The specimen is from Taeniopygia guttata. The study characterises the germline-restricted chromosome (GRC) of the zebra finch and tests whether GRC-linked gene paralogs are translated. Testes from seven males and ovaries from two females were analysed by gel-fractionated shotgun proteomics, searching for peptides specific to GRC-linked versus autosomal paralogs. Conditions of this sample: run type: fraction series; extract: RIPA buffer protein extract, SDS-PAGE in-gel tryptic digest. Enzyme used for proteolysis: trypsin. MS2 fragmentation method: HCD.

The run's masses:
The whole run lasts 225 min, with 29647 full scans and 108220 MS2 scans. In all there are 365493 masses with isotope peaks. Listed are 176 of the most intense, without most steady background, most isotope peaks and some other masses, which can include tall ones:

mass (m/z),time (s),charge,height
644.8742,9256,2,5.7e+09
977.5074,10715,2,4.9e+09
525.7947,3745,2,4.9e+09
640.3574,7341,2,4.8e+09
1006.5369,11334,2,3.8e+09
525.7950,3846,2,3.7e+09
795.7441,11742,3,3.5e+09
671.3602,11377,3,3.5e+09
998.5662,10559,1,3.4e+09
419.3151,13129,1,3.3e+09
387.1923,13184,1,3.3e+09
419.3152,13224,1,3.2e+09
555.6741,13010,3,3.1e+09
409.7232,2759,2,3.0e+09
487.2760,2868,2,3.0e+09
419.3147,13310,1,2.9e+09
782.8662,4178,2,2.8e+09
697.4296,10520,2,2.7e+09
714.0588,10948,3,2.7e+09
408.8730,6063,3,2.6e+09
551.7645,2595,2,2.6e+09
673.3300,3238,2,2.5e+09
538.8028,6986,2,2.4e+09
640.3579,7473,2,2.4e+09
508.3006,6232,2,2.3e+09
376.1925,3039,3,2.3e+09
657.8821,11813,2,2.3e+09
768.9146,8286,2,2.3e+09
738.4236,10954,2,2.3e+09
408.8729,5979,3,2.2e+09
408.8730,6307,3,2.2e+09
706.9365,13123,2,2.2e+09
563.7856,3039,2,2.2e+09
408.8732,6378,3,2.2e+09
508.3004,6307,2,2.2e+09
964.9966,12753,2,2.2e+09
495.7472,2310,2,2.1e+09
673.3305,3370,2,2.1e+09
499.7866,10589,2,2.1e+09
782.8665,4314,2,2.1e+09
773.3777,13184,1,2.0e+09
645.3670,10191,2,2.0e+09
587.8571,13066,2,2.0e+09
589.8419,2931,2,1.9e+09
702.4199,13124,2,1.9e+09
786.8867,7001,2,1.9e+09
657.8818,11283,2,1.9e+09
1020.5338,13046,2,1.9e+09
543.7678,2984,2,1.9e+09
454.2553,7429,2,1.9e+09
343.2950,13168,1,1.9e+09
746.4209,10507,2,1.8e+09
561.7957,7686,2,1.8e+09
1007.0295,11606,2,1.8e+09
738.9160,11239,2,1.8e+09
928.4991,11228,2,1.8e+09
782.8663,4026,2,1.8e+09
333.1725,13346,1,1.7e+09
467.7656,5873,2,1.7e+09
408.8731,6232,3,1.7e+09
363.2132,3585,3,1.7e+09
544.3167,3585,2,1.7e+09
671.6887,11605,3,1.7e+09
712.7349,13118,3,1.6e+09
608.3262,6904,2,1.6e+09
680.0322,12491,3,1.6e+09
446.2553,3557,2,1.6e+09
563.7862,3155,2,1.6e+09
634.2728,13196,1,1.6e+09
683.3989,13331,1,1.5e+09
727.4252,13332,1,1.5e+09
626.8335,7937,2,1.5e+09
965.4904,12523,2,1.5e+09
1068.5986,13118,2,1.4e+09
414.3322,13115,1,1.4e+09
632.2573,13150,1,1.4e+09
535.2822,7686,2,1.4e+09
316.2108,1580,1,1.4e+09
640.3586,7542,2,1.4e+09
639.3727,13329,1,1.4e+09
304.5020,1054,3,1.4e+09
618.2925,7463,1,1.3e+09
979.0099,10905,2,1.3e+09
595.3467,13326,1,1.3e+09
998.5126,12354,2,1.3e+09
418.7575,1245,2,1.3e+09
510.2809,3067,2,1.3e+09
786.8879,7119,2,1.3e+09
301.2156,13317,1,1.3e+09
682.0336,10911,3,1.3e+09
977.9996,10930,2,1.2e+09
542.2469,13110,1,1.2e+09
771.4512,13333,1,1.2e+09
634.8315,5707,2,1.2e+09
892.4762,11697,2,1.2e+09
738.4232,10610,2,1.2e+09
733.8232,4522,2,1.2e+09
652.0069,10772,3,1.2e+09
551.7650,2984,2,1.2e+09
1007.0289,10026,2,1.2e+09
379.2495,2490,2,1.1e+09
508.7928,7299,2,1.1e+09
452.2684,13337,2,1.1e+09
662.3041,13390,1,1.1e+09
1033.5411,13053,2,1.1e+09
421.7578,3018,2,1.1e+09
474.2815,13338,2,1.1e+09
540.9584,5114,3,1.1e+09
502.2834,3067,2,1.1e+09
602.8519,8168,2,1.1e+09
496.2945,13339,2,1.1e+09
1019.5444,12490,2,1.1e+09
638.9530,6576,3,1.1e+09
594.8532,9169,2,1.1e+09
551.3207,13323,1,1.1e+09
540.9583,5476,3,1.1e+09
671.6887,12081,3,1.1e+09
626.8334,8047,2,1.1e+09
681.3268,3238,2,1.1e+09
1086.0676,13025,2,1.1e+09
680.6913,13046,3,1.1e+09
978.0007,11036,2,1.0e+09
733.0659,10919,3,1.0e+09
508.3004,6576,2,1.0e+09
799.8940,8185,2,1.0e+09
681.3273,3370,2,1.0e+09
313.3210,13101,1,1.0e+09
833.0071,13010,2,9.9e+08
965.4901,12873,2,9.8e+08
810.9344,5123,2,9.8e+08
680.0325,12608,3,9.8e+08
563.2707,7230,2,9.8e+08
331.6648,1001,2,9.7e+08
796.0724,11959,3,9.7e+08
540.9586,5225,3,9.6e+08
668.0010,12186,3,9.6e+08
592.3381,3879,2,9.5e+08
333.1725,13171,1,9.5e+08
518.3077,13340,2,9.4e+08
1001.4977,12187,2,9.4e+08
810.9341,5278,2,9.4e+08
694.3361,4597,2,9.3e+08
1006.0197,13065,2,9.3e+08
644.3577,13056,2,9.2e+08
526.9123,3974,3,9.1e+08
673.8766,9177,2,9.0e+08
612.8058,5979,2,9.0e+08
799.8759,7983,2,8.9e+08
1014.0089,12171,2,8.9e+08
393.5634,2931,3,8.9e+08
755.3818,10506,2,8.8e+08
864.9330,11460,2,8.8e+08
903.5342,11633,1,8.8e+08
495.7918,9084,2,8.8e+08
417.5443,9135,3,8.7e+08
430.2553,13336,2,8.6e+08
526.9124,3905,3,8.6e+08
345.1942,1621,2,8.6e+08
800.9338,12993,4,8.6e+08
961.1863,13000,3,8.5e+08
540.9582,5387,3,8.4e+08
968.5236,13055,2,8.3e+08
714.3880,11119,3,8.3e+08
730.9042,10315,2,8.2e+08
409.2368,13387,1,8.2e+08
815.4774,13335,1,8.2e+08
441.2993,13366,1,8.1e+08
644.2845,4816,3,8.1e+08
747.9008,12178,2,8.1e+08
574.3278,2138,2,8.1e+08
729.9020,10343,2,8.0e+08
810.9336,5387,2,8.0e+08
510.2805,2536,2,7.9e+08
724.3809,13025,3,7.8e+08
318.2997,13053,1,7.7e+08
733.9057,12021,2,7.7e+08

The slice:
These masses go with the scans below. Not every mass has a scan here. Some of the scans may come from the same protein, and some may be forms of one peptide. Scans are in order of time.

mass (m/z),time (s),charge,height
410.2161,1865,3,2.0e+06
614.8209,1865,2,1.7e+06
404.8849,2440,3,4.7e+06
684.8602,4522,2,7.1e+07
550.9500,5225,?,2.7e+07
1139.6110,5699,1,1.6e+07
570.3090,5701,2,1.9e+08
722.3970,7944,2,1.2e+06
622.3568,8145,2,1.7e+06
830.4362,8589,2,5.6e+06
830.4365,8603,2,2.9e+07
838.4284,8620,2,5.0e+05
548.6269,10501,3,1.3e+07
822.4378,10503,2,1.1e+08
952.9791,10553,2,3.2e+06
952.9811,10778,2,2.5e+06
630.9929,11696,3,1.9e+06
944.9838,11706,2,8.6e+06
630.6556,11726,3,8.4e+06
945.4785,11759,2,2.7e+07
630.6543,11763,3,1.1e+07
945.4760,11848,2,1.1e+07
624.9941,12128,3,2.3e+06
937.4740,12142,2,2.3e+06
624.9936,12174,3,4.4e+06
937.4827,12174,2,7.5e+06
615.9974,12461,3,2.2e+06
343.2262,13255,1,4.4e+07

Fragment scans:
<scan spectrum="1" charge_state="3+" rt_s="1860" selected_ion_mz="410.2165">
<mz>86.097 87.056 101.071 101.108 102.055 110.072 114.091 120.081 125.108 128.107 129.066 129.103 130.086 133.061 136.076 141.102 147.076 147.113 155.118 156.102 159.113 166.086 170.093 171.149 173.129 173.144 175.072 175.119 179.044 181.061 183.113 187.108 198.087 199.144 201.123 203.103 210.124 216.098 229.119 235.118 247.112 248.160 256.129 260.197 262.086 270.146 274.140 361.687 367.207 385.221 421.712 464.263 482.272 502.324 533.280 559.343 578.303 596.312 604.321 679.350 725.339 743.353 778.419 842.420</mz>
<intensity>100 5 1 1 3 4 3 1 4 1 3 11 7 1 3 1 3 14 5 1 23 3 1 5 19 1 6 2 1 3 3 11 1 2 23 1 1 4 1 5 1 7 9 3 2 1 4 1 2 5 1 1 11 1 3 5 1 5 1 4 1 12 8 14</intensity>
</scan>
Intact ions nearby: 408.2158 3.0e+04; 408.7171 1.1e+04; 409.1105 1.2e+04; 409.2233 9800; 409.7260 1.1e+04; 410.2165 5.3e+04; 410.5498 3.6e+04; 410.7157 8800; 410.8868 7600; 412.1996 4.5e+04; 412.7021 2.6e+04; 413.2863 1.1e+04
Interpreted peaks: 86.097 [imm L/I], 159.113 [int SV-CO], 201.123 [b2], 173.129 [a2], 147.113 [y1], 842.420 [y7], 743.353 [y6], 482.272 [y4], 187.108 [int SV], 129.103 [y1-H2O], 256.129 [int SSV-H2O], 778.419 [y7-CH4SO], 130.086 [y1-NH3], 248.160 [y2], 175.072 [int SS], 385.221 [y3], 171.149 [int VV-CO], 87.056 [imm N], 235.118 [int PH], 596.312 [y5], 110.072 [imm H], 274.140 [int SSV], 679.350 [y6-CH4SO], 183.113 [b2-H2O], 147.076 [int SS-CO], 262.086 [int M[Oxidation]N], 199.144 [int VV], 367.207 [y3-H2O], 578.303 [y5-H2O], 270.146 [b3-H2O], 421.712 [y7++], 464.263 [y4-H2O], 725.339 [y6-H2O], 247.112 [int VM[Oxidation]], 101.108 [imm K]
Plausible peptides:
  LSSVVM[Oxidation]NPHTK | 0.99
From: ATP synthase peripheral stalk subunit OSCP, mitochondrial (B5G4D1)

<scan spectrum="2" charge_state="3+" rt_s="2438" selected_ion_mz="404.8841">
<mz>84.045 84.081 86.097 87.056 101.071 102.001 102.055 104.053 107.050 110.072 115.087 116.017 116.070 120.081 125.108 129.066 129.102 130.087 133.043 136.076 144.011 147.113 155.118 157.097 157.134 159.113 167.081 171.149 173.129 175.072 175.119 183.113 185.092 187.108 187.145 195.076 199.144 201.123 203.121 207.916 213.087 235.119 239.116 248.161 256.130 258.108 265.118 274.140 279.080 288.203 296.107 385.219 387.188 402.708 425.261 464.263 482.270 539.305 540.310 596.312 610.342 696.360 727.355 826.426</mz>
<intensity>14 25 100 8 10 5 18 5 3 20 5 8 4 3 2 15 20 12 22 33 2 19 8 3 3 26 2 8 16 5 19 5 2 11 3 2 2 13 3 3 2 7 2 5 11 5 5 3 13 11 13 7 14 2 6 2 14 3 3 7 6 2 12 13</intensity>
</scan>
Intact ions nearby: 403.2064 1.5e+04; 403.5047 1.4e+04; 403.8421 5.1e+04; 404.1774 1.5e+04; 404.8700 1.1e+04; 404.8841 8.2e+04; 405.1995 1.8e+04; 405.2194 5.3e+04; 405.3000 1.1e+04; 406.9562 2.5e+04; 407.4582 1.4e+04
Against scan 1, this peptide measures about 16.00 Da lighter. Shared peaks include scan 1's b2, y1, y2, y3, y4 and y5. Shifted by that mass: scan 1's y6 to 727.355, y7 to 826.426.
Interpreted peaks: 86.097 [imm L/I], 84.081 [imm K-NH3], 110.072 [imm H], 129.102 [y1-H2O], 147.113 [y1], 173.129 [a2], 482.270 [y4], 826.426 [y7], 201.123 [b2], 130.087 [y1-NH3], 727.355 [y6], 256.130 [int SSV-H2O], 87.056 [imm N], 385.219 [y3], 596.312 [y5], 183.113 [b2-H2O], 104.053 [imm M], 248.161 [y2], 116.070 [y2-NH3++], 274.140 [int SSV], 464.263 [y4-H2O]
Plausible peptides:
  LSSVVMNPHTK | 0.99
From: ATP synthase peripheral stalk subunit OSCP, mitochondrial (B5G4D1)

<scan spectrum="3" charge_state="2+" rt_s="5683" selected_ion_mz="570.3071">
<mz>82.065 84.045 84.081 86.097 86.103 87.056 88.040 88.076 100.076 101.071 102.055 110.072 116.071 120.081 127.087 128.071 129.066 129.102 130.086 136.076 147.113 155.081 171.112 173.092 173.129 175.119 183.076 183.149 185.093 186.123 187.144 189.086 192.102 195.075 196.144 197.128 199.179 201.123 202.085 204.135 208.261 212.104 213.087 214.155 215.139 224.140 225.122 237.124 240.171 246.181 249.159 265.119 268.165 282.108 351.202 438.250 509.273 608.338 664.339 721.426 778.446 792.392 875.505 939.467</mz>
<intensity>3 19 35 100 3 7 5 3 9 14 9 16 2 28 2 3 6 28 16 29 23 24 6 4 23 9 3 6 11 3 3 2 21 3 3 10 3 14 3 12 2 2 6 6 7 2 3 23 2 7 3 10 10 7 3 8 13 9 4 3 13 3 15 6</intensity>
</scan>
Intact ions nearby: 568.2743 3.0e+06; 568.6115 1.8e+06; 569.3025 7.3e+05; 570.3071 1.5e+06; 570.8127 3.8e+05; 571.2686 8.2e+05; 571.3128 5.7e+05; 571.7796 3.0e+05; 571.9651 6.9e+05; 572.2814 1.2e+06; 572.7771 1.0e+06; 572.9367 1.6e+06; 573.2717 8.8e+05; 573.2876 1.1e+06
Interpreted peaks: 86.097 [imm L/I], 84.081 [imm K-NH3], 136.076 [imm Y], 129.102 [y1-H2O], 120.081 [imm F], 155.081 [int PG], 147.113 [y1], 237.124 [a2], 130.086 [y1-NH3], 875.505 [y9], 778.446 [y8], 509.273 [y5], 204.135 [y2], 268.165 [int PGI], 265.119 [b2], 608.338 [y6], 438.250 [y9++], 171.112 [int GI], 351.202 [y3], 186.123 [y2-H2O], 721.426 [y7], 127.087 [int PG-CO]
Plausible peptides:
  YTPGIVSAFGK | 0.99
From: ATP synthase peripheral stalk subunit OSCP, mitochondrial (B5G4D1)

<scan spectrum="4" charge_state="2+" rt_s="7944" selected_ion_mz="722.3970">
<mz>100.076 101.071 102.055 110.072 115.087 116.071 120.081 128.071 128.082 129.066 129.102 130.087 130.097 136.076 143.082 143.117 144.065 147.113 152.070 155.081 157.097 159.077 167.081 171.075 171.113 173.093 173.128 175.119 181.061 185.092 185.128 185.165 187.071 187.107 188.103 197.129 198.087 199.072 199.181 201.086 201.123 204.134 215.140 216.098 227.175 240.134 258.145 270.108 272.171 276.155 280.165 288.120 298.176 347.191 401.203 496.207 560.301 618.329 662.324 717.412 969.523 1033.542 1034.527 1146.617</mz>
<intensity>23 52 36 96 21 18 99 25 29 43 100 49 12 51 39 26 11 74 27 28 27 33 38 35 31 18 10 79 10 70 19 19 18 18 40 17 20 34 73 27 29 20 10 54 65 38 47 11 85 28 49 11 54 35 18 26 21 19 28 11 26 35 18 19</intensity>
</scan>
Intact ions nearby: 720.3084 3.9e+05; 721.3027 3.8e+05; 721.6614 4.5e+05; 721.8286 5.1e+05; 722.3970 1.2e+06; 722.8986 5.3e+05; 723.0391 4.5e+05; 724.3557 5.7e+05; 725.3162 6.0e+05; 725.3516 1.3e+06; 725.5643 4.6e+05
Interpreted peaks: 129.102 [y1-H2O], 147.113 [y1], 185.092 [b2], 298.176 [b3], 130.087 [y1-NH3], 280.165 [b3-H2O], 258.145 [y2-H2O], 167.081 [b2-H2O], 102.055 [imm E], 1033.542 [y10], 276.155 [y2], 157.097 [a2], 560.301 [y5], 1146.617 [y11]
Plausible peptides:
  PSILGGM[Oxidation]IVNIGEK | 0.90
From: ATP synthase peripheral stalk subunit OSCP, mitochondrial (B5G4D1)

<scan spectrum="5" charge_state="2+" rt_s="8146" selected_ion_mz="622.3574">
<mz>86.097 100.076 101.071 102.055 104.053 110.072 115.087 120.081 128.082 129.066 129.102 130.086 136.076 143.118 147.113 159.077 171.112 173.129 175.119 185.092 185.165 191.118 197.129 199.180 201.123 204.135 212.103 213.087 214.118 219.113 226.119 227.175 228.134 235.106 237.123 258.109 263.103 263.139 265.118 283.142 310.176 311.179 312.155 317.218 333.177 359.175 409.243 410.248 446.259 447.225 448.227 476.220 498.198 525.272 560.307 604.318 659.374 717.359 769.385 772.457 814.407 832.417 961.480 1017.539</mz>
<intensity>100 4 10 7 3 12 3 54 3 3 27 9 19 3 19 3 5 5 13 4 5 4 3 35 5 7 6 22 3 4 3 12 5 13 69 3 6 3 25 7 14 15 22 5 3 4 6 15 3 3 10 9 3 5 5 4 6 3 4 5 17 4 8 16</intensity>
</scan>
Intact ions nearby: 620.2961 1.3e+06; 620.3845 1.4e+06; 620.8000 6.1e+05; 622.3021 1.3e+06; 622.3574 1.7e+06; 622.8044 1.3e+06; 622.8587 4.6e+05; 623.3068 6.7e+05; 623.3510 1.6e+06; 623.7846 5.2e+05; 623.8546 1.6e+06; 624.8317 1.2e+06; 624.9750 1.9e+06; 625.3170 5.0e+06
Interpreted peaks: 86.097 [imm L/I], 199.180 [a2], 129.102 [y1-H2O], 147.113 [y1], 1017.539 [y10], 227.175 [b2], 130.086 [y1-NH3], 102.055 [imm E], 659.374 [y6], 772.457 [y7], 228.134 [int LGG], 560.307 [y5], 359.175 [int LGGM], 333.177 [y3], 104.053 [imm M], 446.259 [y4]
Plausible peptides:
  ILGGMIVNIGEK | 0.95
From: ATP synthase peripheral stalk subunit OSCP, mitochondrial (B5G4D1)

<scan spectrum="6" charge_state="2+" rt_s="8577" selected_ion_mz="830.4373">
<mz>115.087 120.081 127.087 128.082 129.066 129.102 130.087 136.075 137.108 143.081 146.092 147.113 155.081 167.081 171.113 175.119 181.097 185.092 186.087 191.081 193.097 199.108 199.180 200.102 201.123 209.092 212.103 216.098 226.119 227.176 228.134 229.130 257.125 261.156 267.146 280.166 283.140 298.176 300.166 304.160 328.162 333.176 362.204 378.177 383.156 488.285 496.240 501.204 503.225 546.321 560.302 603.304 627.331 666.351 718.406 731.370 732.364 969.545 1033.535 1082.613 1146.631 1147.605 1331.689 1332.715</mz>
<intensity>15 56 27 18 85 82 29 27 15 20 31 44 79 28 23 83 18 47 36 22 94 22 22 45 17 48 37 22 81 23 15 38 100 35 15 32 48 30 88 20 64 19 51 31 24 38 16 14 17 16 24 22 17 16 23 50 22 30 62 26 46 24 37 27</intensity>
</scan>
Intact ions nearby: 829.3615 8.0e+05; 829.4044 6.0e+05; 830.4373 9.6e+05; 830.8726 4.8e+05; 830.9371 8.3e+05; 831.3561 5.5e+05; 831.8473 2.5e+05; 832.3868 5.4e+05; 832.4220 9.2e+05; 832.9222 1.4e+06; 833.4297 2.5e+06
Compared with scan 4, the neutral mass is about 216.08 Da heavier. The peaks in common include that scan's y1, y5, y10 and y11.
Interpreted peaks: 129.102 [y1-H2O], 1033.535 [y10], 1146.631 [y11], 147.113 [y1], 130.087 [y1-NH3], 1082.613 [y11-CH4SO], 383.156 [b4-H2O], 560.302 [y5], 333.176 [y3], 627.331 [b6], 666.351 [b7-H2O], 496.240 [b5-H2O]
Plausible peptides:
  TDPSILGGM[Oxidation]IVNIGEK | 0.90
From: ATP synthase peripheral stalk subunit OSCP, mitochondrial (B5G4D1)

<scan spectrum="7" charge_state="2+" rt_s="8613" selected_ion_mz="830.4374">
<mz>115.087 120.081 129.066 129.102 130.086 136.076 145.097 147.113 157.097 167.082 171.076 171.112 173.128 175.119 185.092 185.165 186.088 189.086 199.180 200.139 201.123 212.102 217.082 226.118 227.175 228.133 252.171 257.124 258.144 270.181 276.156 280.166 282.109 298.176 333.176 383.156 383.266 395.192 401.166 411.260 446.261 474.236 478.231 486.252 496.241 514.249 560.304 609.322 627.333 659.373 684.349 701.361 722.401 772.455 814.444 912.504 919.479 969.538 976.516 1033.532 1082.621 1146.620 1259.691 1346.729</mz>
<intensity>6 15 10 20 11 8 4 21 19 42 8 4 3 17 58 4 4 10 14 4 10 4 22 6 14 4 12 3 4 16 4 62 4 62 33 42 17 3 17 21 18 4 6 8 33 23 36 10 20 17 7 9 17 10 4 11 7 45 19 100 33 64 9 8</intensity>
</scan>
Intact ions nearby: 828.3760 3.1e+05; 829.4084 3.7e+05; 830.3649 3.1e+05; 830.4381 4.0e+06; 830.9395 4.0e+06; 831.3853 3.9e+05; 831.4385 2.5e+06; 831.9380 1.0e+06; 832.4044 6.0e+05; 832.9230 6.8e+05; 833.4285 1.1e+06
The same precursor as scan 6. Recurring here: scan 6's b6, y1, y3, y5, y10 and y11.
Interpreted peaks: 1033.532 [y10], 1146.620 [y11], 280.166 [int PSI-H2O], 298.176 [int PSI], 185.092 [int PS], 969.538 [y10-CH4SO], 167.082 [int PS-H2O], 383.156 [b4-H2O], 560.304 [y5], 333.176 [y3], 1082.621 [y11-CH4SO], 496.241 [b5-H2O], 514.249 [b5], 217.082 [b2], 147.113 [y1], 411.260 [int PSIL], 129.102 [y1-H2O], 627.333 [b6], 157.097 [int PS-CO], 976.516 [y9], 446.261 [y4], 722.401 [y14++], 401.166 [b4], 659.373 [y6], 227.175 [int IL], 199.180 [int IL-CO], 130.086 [y1-NH3], 189.086 [a2], 772.455 [y7], 609.322 [b6-H2O], 201.123 [int SI], 1259.691 [y12], 486.252 [a5], 1346.729 [y13], 919.479 [y8], 684.349 [b7], 228.133 [int NI], 171.112 [int LG], 474.236 [int M[Oxidation]IVN], 276.156 [y2], 258.144 [y2-H2O], 200.139 [int NI-CO], 173.128 [int SI-CO]
Plausible peptides:
  TDPSILGGM[Oxidation]IVNIGEK | 0.99
From: ATP synthase peripheral stalk subunit OSCP, mitochondrial (B5G4D1)

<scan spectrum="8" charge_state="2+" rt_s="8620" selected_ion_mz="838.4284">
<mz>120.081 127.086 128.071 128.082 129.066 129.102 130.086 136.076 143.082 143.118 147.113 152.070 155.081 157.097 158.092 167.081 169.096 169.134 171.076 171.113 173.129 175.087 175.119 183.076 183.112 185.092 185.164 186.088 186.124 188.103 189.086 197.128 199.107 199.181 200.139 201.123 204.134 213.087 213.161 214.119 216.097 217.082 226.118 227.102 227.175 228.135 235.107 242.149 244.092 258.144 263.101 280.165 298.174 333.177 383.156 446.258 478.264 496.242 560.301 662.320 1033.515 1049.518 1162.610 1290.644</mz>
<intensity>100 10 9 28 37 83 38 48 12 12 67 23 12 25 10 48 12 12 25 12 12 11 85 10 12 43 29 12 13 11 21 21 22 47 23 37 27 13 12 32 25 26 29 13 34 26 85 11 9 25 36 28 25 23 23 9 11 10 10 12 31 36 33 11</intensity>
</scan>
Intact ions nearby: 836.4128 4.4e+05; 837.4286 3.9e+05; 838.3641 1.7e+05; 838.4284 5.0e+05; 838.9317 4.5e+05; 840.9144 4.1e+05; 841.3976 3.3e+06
Interpreted peaks: 129.102 [y1-H2O], 147.113 [y1], 130.086 [y1-NH3], 1049.518 [y10], 1162.610 [y11], 217.082 [b2], 258.144 [y2-H2O], 333.177 [y3], 383.156 [b4-H2O], 189.086 [a2], 496.242 [b5-H2O], 560.301 [y5], 446.258 [y4]
Plausible peptides:
  TDPSILGGM[Dioxidation]IVNIGEK | 0.40
  none of these | 0.60
From: ATP synthase peripheral stalk subunit OSCP, mitochondrial (B5G4D1), if the peptide is right

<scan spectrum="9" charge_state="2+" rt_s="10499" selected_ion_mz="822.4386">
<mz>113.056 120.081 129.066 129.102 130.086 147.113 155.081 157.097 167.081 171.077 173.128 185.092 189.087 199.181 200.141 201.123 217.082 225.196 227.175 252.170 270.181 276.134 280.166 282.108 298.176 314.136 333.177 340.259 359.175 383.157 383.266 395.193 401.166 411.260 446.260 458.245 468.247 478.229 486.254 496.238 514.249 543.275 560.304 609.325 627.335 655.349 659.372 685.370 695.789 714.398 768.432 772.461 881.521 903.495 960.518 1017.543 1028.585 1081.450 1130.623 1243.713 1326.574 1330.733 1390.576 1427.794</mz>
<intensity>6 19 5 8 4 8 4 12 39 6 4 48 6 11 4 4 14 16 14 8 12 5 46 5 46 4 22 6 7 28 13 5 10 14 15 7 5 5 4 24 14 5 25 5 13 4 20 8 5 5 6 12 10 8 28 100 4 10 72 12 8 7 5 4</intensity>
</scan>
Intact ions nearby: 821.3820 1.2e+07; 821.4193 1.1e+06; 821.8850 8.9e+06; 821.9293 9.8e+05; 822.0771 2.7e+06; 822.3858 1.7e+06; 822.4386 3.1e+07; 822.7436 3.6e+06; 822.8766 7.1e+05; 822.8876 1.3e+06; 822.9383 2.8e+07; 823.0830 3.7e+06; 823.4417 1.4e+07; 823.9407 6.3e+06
Against scan 6, this peptide measures about 16.00 Da lighter. Recurring here: that scan's b6, y1, y3 and y5. Shifted by that mass: scan 6's y10 to 1017.543, y11 to 1130.623.
Interpreted peaks: 1017.543 [y10], 1130.623 [y11], 185.092 [int PS], 298.176 [int PSI], 280.166 [int PSI-H2O], 167.081 [int PS-H2O], 383.157 [b4-H2O], 960.518 [y9], 560.304 [y5], 496.238 [b5-H2O], 333.177 [y3], 659.372 [y6], 446.260 [y4], 227.175 [int IL], 514.249 [b5], 217.082 [b2], 411.260 [int PSIL], 627.335 [b6], 772.461 [y7], 157.097 [int PS-CO], 1243.713 [y12], 199.181 [int IL-CO], 401.166 [b4], 129.102 [y1-H2O], 903.495 [y8], 147.113 [y1], 458.245 [int MIVN], 359.175 [int LGGM], 1330.733 [y13], 189.087 [a2], 609.325 [b6-H2O], 543.275 [y5-NH3], 714.398 [y14++], 486.254 [a5], 130.086 [y1-NH3], 1427.794 [y14], 314.136 [b3], 173.128 [int SI-CO], 201.123 [int SI]
Plausible peptides:
  TDPSILGGMIVNIGEK | 0.99
From: ATP synthase peripheral stalk subunit OSCP, mitochondrial (B5G4D1)

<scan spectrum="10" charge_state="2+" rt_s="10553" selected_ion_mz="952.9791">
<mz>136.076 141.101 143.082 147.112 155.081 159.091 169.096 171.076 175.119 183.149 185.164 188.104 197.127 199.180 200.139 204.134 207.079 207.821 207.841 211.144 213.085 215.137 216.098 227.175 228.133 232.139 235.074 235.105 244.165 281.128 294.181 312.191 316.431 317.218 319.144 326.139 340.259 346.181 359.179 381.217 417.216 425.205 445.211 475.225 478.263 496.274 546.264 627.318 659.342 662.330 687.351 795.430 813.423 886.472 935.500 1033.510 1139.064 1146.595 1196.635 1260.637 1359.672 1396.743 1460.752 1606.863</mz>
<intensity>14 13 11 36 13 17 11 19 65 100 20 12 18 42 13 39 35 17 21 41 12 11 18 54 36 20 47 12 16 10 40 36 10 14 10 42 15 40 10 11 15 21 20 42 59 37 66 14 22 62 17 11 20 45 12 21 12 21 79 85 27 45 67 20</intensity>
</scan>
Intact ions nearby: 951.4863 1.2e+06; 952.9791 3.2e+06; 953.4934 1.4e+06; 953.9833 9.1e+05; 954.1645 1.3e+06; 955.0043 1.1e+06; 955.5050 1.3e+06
Interpreted peaks: 1260.637 [y11], 1196.635 [y11-CH4SO], 1460.752 [y13], 546.264 [b5], 175.119 [y1], 235.074 [b2], 886.472 [y8], 1396.743 [y13-CH4SO], 475.225 [y4], 294.181 [int PIT-H2O], 346.181 [y3], 312.191 [int PIT], 207.079 [a2], 659.342 [y6], 1033.510 [y9], 1146.595 [y10], 232.139 [y2], 445.211 [b4], 171.076 [b2-CH4SO], 417.216 [a4], 627.318 [b6-H2O]
Plausible peptides:
  M[Oxidation]SPITVNLM[Oxidation]NLLAENGR | 0.50
  M[Oxidation]SPLTVNLM[Oxidation]NLLAENGR | 0.50
From: ATP synthase peripheral stalk subunit OSCP, mitochondrial (B5G4D1)

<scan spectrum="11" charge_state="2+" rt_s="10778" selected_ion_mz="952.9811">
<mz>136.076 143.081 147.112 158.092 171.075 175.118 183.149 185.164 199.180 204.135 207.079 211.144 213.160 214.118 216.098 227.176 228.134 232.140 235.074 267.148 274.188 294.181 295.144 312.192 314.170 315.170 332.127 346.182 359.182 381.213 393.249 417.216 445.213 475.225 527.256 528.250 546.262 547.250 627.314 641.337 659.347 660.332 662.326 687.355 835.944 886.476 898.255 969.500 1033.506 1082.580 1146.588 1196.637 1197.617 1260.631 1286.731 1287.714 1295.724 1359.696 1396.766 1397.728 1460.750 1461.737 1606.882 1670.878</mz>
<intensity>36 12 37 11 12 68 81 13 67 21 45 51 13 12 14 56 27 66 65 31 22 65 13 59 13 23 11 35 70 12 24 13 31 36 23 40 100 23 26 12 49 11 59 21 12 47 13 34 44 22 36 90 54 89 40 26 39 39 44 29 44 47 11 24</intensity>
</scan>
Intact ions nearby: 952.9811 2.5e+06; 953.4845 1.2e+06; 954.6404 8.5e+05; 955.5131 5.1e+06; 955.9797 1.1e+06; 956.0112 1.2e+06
Interpreted peaks: 546.262 [b5], 1196.637 [y11-CH4SO], 1260.631 [y11], 183.149 [int PI-CO], 175.118 [y1], 199.180 [int LL-CO], 232.140 [y2], 235.074 [b2], 294.181 [int PIT-H2O], 312.192 [int PIT], 227.176 [int LL], 211.144 [int PI], 659.347 [y6], 886.476 [y8], 207.079 [a2], 1460.750 [y13], 1033.506 [y9], 528.250 [b5-H2O], 1359.696 [b12], 475.225 [y4], 1146.588 [y10], 346.182 [y3], 445.213 [b4], 228.134 [int NL], 627.314 [b6-H2O], 1670.878 [y15], 417.216 [a4], 314.170 [int LAE], 214.118 [int VN], 835.944 [y15++], 641.337 [y6-H2O], 381.213 [b4-CH4SO], 171.075 [b2-CH4SO], 1606.882 [y15-CH4SO], 332.127 [b3], 158.092 [y1-NH3]
Plausible peptides:
  M[Oxidation]SPITVNLM[Oxidation]NLLAENGR | 0.50
  M[Oxidation]SPLTVNLM[Oxidation]NLLAENGR | 0.50
From: ATP synthase peripheral stalk subunit OSCP, mitochondrial (B5G4D1)

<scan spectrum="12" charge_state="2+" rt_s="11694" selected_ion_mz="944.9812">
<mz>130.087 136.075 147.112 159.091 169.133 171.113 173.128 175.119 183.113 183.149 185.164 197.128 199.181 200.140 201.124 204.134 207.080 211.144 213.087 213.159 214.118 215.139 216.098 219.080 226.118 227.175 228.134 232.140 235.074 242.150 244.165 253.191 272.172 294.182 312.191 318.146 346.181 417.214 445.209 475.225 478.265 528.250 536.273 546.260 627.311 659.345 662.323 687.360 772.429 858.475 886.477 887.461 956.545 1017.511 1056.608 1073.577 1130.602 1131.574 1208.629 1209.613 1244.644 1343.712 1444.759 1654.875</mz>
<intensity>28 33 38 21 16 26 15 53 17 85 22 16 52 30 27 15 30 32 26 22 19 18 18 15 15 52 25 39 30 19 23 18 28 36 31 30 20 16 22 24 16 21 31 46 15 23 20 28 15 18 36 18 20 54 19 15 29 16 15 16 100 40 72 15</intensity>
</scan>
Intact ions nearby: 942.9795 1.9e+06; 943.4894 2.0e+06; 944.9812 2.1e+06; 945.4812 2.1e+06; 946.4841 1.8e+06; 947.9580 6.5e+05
Interpreted peaks: 1244.644 [y11], 1444.759 [y13], 1017.511 [y9], 175.119 [y1], 546.260 [b5], 1343.712 [b12], 232.140 [y2], 886.477 [y8], 294.182 [int PIT-H2O], 312.191 [int PIT], 235.074 [b2], 207.080 [a2], 1130.602 [y10], 475.225 [y4], 659.345 [y6], 445.209 [b4], 528.250 [b5-H2O], 346.181 [y3], 417.214 [a4], 772.429 [y7], 1654.875 [y15], 627.311 [b6-H2O]
Plausible peptides:
  M[Oxidation]SPITVNLMNLLAENGR | 0.50
  M[Oxidation]SPLTVNLMNLLAENGR | 0.50
From: ATP synthase peripheral stalk subunit OSCP, mitochondrial (B5G4D1)

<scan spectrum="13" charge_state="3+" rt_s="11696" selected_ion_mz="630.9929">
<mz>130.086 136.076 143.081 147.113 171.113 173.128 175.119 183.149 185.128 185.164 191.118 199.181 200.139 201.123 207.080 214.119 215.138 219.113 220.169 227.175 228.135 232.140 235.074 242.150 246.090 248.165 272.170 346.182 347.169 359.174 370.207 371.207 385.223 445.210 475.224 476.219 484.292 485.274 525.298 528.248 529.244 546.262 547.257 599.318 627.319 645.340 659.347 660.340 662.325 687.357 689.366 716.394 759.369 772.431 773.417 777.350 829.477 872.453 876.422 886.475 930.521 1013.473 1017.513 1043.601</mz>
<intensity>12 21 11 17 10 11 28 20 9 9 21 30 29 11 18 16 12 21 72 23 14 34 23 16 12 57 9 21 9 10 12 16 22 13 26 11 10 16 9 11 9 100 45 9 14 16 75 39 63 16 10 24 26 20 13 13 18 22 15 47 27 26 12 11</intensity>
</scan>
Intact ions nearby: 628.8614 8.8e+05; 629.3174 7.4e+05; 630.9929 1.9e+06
Interpreted peaks: 546.262 [b5], 659.347 [y6], 886.475 [y8], 232.140 [y2], 175.119 [y1], 759.369 [b7], 475.224 [y4], 235.074 [b2], 872.453 [b8], 346.182 [y3], 772.431 [y7], 207.080 [a2], 627.319 [b6-H2O], 445.210 [b4], 1017.513 [y9], 528.248 [b5-H2O], 359.174 [int NLM]
Plausible peptides:
  M[Oxidation]SPITVNLMNLLAENGR with an M+2 precursor | 0.50
  M[Oxidation]SPLTVNLMNLLAENGR with an M+2 precursor | 0.50
From: ATP synthase peripheral stalk subunit OSCP, mitochondrial (B5G4D1)

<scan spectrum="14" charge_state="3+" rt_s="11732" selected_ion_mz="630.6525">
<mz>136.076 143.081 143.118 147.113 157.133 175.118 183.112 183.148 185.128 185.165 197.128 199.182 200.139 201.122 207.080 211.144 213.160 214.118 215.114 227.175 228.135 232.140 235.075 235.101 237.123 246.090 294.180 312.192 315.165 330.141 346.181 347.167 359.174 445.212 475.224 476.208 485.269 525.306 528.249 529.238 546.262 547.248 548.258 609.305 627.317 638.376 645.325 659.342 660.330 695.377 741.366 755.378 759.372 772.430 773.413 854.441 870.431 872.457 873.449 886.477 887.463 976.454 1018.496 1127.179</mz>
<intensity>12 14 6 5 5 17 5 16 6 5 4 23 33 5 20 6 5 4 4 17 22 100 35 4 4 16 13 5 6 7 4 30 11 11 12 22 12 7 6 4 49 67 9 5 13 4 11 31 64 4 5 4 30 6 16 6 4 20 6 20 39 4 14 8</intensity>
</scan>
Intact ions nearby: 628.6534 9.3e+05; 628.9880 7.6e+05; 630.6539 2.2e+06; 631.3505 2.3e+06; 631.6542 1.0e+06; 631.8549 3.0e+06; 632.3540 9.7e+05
Interpreted peaks: 232.140 [y2], 547.248 [y5], 660.330 [y6], 546.262 [b5], 887.463 [y8], 235.075 [b2], 200.139 [int NL-CO], 347.167 [y3], 759.372 [b7], 199.182 [int LL-CO], 476.208 [y4], 228.135 [int NL], 872.457 [b8], 207.080 [a2], 175.118 [y1], 227.175 [int LL], 246.090 [int MN], 773.413 [y7], 183.148 [int PI-CO], 1018.496 [y9], 627.317 [b6-H2O], 294.180 [int PIT-H2O], 645.325 [b6], 445.212 [b4], 359.174 [int NLM], 525.306 [int PITVN], 330.141 [y3-NH3], 315.165 [int TVN], 854.441 [b8-H2O], 528.249 [b5-H2O], 211.144 [int PI], 185.128 [int LA], 183.112 [int TV-H2O], 741.366 [b7-H2O], 312.192 [int PIT], 201.122 [int TV], 157.133 [int LA-CO], 529.238 [y5-H2O], 214.118 [int VN], 695.377 [b7-CH4SO], 215.114 [y2-NH3], 870.431 [y8-NH3]
Plausible peptides:
  M[Oxidation]SPITVNLMNLLAEN[Deamidated]GR | 0.50
  M[Oxidation]SPLTVNLMNLLAEN[Deamidated]GR | 0.50
From: ATP synthase peripheral stalk subunit OSCP, mitochondrial (B5G4D1)

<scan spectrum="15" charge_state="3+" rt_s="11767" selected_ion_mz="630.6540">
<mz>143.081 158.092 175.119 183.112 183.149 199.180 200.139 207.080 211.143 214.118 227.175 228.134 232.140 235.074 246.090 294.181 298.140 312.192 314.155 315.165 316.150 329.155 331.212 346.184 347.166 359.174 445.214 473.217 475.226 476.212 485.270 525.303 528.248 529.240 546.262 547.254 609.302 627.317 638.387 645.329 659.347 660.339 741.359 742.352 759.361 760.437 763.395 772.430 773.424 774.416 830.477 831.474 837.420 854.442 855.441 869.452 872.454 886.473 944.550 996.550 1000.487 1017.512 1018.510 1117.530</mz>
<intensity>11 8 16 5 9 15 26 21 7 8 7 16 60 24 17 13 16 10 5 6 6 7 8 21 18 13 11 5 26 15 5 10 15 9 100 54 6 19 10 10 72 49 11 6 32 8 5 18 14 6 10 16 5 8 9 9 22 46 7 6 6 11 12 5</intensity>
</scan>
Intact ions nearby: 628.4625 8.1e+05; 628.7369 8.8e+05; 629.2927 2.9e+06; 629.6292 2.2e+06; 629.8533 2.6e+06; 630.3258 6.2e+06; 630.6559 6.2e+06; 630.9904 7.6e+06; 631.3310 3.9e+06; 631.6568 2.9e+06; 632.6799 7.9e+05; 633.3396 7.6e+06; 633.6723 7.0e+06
Interpreted peaks: 546.262 [b5], 659.347 [y6], 232.140 [y2], 886.473 [y8], 200.139 [int NL-CO], 475.226 [y4], 235.074 [b2], 872.454 [b8], 207.080 [a2], 346.184 [y3], 627.317 [b6-H2O], 772.430 [y7], 246.090 [int MN], 228.134 [int NL], 175.119 [y1], 199.180 [int LL-CO], 528.248 [b5-H2O], 359.174 [int NLM], 294.181 [int PIT-H2O], 1018.510 [y9 13C], 445.214 [b4], 741.359 [b7-H2O], 1017.512 [y9], 638.387 [int PITVNL], 312.192 [int PIT], 525.303 [int PITVN], 645.329 [b6], 855.441 [b8-H2O 13C], 529.240 [y5-NH3], 183.149 [int PI-CO], 869.452 [y8-NH3], 854.442 [b8-H2O], 158.092 [y1-NH3], 214.118 [int VN], 211.143 [int PI], 227.175 [int LL], 329.155 [y3-NH3], 315.165 [int TVN], 1000.487 [y9-NH3], 473.217 [int NLMN], 1117.530 [b10]
Plausible peptides:
  M[Oxidation]SPITVNLMNLLAENGR with an M+1 precursor | 0.45
  M[Oxidation]SPITVNLMNLLAEN[Deamidated]GR | 0.20
  M[Oxidation]SPLTVNLMNLLAEN[Deamidated]GR | 0.20
  none of these | 0.15
From: ATP synthase peripheral stalk subunit OSCP, mitochondrial (B5G4D1), if the peptide is right

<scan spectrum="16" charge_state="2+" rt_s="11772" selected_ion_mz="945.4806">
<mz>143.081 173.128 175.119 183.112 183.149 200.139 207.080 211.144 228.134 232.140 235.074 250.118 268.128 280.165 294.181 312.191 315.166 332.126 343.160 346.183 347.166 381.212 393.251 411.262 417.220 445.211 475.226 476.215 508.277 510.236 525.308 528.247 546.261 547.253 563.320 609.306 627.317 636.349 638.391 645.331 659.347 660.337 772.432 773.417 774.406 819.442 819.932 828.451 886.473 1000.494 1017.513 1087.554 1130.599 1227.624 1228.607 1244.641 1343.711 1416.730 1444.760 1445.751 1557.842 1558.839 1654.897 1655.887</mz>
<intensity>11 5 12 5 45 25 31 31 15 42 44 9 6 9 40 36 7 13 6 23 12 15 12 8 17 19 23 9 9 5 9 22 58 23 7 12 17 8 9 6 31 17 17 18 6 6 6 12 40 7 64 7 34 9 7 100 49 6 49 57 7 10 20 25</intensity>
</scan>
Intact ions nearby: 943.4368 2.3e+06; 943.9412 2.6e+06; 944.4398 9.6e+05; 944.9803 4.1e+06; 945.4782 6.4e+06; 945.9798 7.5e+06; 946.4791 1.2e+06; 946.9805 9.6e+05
Interpreted peaks: 1244.641 [y11], 1017.513 [y9], 546.261 [b5], 1444.760 [y13], 1343.711 [b12], 183.149 [int PI-CO], 235.074 [b2], 232.140 [y2], 294.181 [int PIT-H2O], 886.473 [y8], 312.191 [int PIT], 1130.599 [y10], 659.347 [y6], 207.080 [a2], 211.144 [int PI], 1655.887 [y15 13C], 200.139 [int NL-CO], 346.183 [y3], 475.226 [y4], 528.247 [b5-H2O], 1654.897 [y15], 445.211 [b4], 772.432 [y7], 627.317 [b6-H2O], 228.134 [int NL], 381.212 [b4-CH4SO], 332.126 [b3], 175.119 [y1], 1558.839 [y14 13C], 1227.624 [y11-NH3], 638.391 [int PITVNL], 411.262 [int PITV], 1557.842 [y14], 315.166 [int TVN], 1000.494 [y9-NH3], 819.442 [y15-NH3++], 268.128 [b3-CH4SO], 645.331 [b6]
Plausible peptides:
  M[Oxidation]SPITVNLMNLLAENGR with an M+1 precursor | 0.50
  M[Oxidation]SPLTVNLMNLLAENGR with an M+1 precursor | 0.50
From: ATP synthase peripheral stalk subunit OSCP, mitochondrial (B5G4D1)

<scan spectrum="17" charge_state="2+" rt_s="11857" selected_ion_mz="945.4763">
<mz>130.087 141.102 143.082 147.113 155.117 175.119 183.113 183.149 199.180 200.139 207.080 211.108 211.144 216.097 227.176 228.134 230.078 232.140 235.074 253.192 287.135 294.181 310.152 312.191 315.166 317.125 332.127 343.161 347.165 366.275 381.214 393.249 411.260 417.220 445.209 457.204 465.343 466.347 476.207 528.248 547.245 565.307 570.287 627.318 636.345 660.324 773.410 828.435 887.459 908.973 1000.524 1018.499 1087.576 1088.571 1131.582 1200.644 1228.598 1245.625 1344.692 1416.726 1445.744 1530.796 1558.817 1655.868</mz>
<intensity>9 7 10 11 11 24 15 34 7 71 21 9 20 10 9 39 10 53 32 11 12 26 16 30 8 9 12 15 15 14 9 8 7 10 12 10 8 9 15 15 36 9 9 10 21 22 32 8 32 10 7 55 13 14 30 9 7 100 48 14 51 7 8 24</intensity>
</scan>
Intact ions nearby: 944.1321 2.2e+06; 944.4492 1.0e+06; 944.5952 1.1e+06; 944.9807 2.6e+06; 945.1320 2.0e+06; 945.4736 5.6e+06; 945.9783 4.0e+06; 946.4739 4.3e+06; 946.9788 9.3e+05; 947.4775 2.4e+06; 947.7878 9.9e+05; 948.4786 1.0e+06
Interpreted peaks: 1245.625 [y11], 200.139 [int NL-CO], 1018.499 [y9], 232.140 [y2], 1445.744 [y13], 1344.692 [y12], 228.134 [int NL], 547.245 [y5], 183.149 [int PI-CO], 235.074 [b2], 887.459 [y8], 773.410 [y7], 1131.582 [y10], 312.191 [int PIT], 294.181 [int PIT-H2O], 1655.868 [y15], 175.119 [y1], 660.324 [y6], 207.080 [a2], 211.144 [int PI], 476.207 [y4], 347.165 [y3], 528.248 [b5-H2O], 332.127 [b3], 445.209 [b4], 627.318 [b6-H2O], 381.214 [b4-CH4SO], 227.176 [int LL], 315.166 [int TVN], 1558.817 [y14], 828.435 [y15++], 1228.598 [y11-NH3], 199.180 [int LL-CO], 411.260 [int PITV]
Plausible peptides:
  M[Oxidation]SPITVNLMNLLAEN[Deamidated]GR | 0.50
  M[Oxidation]SPLTVNLMNLLAEN[Deamidated]GR | 0.50
From: ATP synthase peripheral stalk subunit OSCP, mitochondrial (B5G4D1)

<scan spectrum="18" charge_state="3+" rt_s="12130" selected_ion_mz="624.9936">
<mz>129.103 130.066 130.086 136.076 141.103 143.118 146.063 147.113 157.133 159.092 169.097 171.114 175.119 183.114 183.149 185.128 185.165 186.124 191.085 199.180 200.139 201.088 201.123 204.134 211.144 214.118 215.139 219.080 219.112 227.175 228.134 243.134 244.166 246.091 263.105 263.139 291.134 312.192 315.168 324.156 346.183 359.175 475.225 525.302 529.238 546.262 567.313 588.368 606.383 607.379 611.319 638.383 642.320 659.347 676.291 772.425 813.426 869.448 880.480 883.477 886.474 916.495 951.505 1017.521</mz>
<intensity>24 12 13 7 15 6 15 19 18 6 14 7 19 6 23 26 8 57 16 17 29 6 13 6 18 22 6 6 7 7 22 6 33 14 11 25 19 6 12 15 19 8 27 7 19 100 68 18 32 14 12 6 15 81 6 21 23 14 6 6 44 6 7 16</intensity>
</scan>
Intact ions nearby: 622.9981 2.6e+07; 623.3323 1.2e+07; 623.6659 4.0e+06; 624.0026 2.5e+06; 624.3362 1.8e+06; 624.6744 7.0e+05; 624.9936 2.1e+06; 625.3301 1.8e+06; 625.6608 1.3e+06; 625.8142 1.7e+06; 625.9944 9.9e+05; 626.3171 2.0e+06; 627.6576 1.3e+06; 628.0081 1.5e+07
Interpreted peaks: 546.262 [y5], 659.347 [y6], 886.474 [y8], 475.225 [y4], 772.425 [y7], 346.183 [y3], 175.119 [y1], 529.238 [y5-NH3], 191.085 [a2], 1017.521 [y9], 642.320 [y6-NH3], 869.448 [y8-NH3], 315.168 [int TVN], 611.319 [b6-H2O], 359.175 [int NLM], 525.302 [int PITVN], 638.383 [int PITVNL], 219.080 [b2], 312.192 [int PIT]
Plausible peptides:
  MSPITVNLMNLLAENGR | 0.50
  MSPLTVNLMNLLAENGR | 0.50
From: ATP synthase peripheral stalk subunit OSCP, mitochondrial (B5G4D1)

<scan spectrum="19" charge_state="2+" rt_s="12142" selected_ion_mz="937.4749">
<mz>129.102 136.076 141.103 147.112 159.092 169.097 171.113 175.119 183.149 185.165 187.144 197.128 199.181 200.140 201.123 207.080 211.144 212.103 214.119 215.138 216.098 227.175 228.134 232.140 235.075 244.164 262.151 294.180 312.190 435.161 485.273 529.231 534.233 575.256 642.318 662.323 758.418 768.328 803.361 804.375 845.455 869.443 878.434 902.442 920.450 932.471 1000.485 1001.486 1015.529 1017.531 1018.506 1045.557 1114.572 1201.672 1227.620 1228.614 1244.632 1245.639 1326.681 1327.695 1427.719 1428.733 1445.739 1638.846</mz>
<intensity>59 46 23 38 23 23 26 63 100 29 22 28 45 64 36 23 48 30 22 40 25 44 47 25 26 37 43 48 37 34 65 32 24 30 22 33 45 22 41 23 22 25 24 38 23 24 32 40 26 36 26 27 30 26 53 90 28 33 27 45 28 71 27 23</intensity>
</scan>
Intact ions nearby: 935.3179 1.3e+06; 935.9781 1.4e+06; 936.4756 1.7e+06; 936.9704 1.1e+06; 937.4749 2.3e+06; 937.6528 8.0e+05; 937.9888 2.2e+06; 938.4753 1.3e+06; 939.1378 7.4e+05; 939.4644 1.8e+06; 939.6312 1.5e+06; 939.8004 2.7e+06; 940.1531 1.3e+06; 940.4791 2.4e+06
Interpreted peaks: nothing assigned
Plausible peptides: no confident match

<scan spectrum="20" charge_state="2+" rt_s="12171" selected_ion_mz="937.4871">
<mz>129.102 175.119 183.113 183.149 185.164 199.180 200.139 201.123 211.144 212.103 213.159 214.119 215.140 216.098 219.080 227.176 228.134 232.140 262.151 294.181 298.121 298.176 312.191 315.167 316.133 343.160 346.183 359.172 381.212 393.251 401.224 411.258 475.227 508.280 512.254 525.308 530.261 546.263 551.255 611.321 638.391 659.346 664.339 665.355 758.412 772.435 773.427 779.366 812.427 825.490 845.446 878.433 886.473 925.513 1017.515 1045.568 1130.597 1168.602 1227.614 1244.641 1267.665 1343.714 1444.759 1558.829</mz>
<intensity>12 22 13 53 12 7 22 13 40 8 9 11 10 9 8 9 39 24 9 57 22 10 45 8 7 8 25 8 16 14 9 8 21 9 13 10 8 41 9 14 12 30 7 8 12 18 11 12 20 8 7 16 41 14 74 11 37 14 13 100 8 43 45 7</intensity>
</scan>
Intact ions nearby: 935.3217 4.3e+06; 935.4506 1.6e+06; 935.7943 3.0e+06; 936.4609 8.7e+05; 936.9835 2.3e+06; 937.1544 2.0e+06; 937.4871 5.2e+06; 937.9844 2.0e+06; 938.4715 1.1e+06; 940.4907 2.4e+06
Interpreted peaks: 1244.641 [y11], 1017.515 [y9], 294.181 [int PIT-H2O], 183.149 [int PI-CO], 1444.759 [y13], 312.191 [int PIT], 1343.714 [y12], 886.473 [y8], 546.263 [y5], 211.144 [int PI], 228.134 [int NL], 1130.597 [y10], 659.346 [y6], 346.183 [y3], 232.140 [y2], 200.139 [int NL-CO], 175.119 [y1], 298.121 [b3-H2O], 475.227 [y4], 772.435 [y7], 611.321 [b6-H2O], 512.254 [b5-H2O], 1227.614 [y11-NH3], 183.113 [int TV-H2O], 201.123 [int TV], 638.391 [int PITVNL], 214.119 [int VN], 298.176 [int SPI], 215.140 [int IT], 227.176 [int LL], 315.167 [int TVN], 530.261 [b5], 219.080 [b2], 359.172 [int NLM], 411.258 [int PITV], 316.133 [b3], 199.180 [int LL-CO]
Plausible peptides:
  MSPITVNLMNLLAENGR with an M+1 precursor | 0.50
  MSPLTVNLMNLLAENGR with an M+1 precursor | 0.50
From: ATP synthase peripheral stalk subunit OSCP, mitochondrial (B5G4D1)

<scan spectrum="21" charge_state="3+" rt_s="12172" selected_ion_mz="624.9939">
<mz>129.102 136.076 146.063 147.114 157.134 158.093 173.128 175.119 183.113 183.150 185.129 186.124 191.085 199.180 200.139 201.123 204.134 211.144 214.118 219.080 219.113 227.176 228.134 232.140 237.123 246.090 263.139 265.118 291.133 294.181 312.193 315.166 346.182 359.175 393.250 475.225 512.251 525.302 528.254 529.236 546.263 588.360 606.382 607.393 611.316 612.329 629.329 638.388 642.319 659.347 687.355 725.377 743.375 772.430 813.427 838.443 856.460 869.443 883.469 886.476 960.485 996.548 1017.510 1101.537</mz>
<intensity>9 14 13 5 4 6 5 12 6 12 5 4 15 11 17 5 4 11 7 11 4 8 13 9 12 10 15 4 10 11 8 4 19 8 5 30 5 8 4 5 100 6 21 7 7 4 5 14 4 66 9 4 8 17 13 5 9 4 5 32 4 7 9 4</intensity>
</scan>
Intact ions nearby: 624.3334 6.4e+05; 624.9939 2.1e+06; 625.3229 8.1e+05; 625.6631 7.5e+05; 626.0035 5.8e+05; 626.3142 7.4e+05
Interpreted peaks: 546.263 [y5], 659.347 [y6], 886.476 [y8], 475.225 [y4], 346.182 [y3], 772.430 [y7], 200.139 [int NL-CO], 191.085 [a2], 638.388 [int PITVNL], 228.134 [int NL], 183.150 [int PI-CO], 175.119 [y1], 294.181 [int PIT-H2O], 219.080 [b2], 211.144 [int PI], 199.180 [int LL-CO], 246.090 [int MN], 1017.510 [y9], 232.140 [y2], 856.460 [b8], 525.302 [int PITVN], 743.375 [b7], 359.175 [int NLM], 312.193 [int PIT], 227.176 [int LL], 611.316 [b6-H2O], 214.118 [int VN], 158.093 [y1-NH3], 183.113 [int TV-H2O], 838.443 [b8-H2O], 512.251 [b5-H2O], 201.123 [int TV], 185.129 [int LA], 529.236 [y5-NH3], 629.329 [b6], 173.128 [int TV-CO], 642.319 [y6-NH3], 528.254 [y5-H2O], 869.443 [y8-NH3], 186.124 [int VN-CO], 1101.537 [b10], 157.134 [int LA-CO], 315.166 [int TVN]
Plausible peptides:
  MSPITVNLMNLLAENGR | 0.50
  MSPLTVNLMNLLAENGR | 0.50
From: ATP synthase peripheral stalk subunit OSCP, mitochondrial (B5G4D1)

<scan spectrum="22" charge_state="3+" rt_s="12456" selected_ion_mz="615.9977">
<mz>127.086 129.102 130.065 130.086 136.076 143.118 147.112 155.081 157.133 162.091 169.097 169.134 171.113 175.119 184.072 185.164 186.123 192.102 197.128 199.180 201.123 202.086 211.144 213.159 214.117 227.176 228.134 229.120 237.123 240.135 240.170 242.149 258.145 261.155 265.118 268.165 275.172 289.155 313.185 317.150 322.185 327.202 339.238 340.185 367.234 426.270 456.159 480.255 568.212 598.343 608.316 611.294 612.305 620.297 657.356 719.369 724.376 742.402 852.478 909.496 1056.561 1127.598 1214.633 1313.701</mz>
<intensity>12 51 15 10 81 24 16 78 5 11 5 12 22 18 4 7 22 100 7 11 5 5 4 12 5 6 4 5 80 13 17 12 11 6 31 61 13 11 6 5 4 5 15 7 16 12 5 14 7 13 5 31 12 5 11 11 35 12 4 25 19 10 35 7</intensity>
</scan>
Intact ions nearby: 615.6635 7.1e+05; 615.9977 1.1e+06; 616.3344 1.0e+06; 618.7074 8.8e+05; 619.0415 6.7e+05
Interpreted peaks: 136.076 [imm Y], 237.123 [a2], 268.165 [int PGI], 724.376 [y6], 1214.633 [y11], 611.294 [y5], 265.118 [b2], 909.496 [y8], 1056.561 [y9], 175.119 [y1], 367.234 [int PGIV], 480.255 [y4], 240.135 [int VSA-H2O], 742.402 [y14++], 258.145 [int VSA], 657.356 [y12++], 1127.598 [y10], 1313.701 [y12], 322.185 [y2], 852.478 [y7]
Plausible peptides:
  YTPGIVSAFGKIMSAFR with an M+1 precursor | 0.99
From: ATP synthase peripheral stalk subunit OSCP, mitochondrial (B5G4D1)

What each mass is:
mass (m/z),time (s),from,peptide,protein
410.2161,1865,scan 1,LSSVVM[Oxidation]NPHTK,"ATP synthase peripheral stalk subunit OSCP, mitochondrial (B5G4D1)"
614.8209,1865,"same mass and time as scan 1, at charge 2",LSSVVM[Oxidation]NPHTK,"ATP synthase peripheral stalk subunit OSCP, mitochondrial (B5G4D1)"
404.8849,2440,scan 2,LSSVVMNPHTK,"ATP synthase peripheral stalk subunit OSCP, mitochondrial (B5G4D1)"
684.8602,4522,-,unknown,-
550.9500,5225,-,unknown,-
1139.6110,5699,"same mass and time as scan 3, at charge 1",YTPGIVSAFGK,"ATP synthase peripheral stalk subunit OSCP, mitochondrial (B5G4D1)"
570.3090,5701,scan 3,YTPGIVSAFGK,"ATP synthase peripheral stalk subunit OSCP, mitochondrial (B5G4D1)"
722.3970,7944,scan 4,PSILGGM[Oxidation]IVNIGEK,"ATP synthase peripheral stalk subunit OSCP, mitochondrial (B5G4D1)"
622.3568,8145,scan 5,ILGGMIVNIGEK,"ATP synthase peripheral stalk subunit OSCP, mitochondrial (B5G4D1)"
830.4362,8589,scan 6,TDPSILGGM[Oxidation]IVNIGEK,"ATP synthase peripheral stalk subunit OSCP, mitochondrial (B5G4D1)"
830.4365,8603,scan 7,TDPSILGGM[Oxidation]IVNIGEK,"ATP synthase peripheral stalk subunit OSCP, mitochondrial (B5G4D1)"
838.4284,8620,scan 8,TDPSILGGM[Dioxidation]IVNIGEK (only a guess),"ATP synthase peripheral stalk subunit OSCP, mitochondrial (B5G4D1), if the peptide is right"
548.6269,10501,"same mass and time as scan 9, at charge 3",TDPSILGGMIVNIGEK,"ATP synthase peripheral stalk subunit OSCP, mitochondrial (B5G4D1)"
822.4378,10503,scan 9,TDPSILGGMIVNIGEK,"ATP synthase peripheral stalk subunit OSCP, mitochondrial (B5G4D1)"
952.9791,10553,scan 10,M[Oxidation]SPITVNLM[Oxidation]NLLAENGR (I or L uncertain),"ATP synthase peripheral stalk subunit OSCP, mitochondrial (B5G4D1)"
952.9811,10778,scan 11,M[Oxidation]SPITVNLM[Oxidation]NLLAENGR (I or L uncertain),"ATP synthase peripheral stalk subunit OSCP, mitochondrial (B5G4D1)"
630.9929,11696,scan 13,M[Oxidation]SPITVNLMNLLAENGR with an M+2 precursor (I or L uncertain),"ATP synthase peripheral stalk subunit OSCP, mitochondrial (B5G4D1)"
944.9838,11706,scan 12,M[Oxidation]SPITVNLMNLLAENGR (I or L uncertain),"ATP synthase peripheral stalk subunit OSCP, mitochondrial (B5G4D1)"
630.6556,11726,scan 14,M[Oxidation]SPITVNLMNLLAEN[Deamidated]GR (I or L uncertain),"ATP synthase peripheral stalk subunit OSCP, mitochondrial (B5G4D1)"
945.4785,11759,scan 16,M[Oxidation]SPITVNLMNLLAENGR with an M+1 precursor (I or L uncertain),"ATP synthase peripheral stalk subunit OSCP, mitochondrial (B5G4D1)"
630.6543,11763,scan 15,M[Oxidation]SPITVNLMNLLAENGR with an M+1 precursor (only a guess),"ATP synthase peripheral stalk subunit OSCP, mitochondrial (B5G4D1), if the peptide is right"
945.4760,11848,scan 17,M[Oxidation]SPITVNLMNLLAEN[Deamidated]GR (I or L uncertain),"ATP synthase peripheral stalk subunit OSCP, mitochondrial (B5G4D1)"
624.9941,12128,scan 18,MSPITVNLMNLLAENGR (I or L uncertain),"ATP synthase peripheral stalk subunit OSCP, mitochondrial (B5G4D1)"
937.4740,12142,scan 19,unknown,-
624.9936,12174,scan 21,MSPITVNLMNLLAENGR (I or L uncertain),"ATP synthase peripheral stalk subunit OSCP, mitochondrial (B5G4D1)"
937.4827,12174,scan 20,MSPITVNLMNLLAENGR with an M+1 precursor (I or L uncertain),"ATP synthase peripheral stalk subunit OSCP, mitochondrial (B5G4D1)"
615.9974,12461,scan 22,YTPGIVSAFGKIMSAFR with an M+1 precursor,"ATP synthase peripheral stalk subunit OSCP, mitochondrial (B5G4D1)"
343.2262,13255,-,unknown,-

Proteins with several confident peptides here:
- Scans 1, 2, 3, 4, 5, 6, 7, 9, 10, 11, 12, 13, 14, 16, 17, 18, 20, 21 and 22: 7 peptides of ATP synthase peripheral stalk subunit OSCP, mitochondrial (B5G4D1). These scans cover residues 72-82, 99-115, 118-134 and 175-190 of its 211 residues. Scans 8 and 15 may belong here too.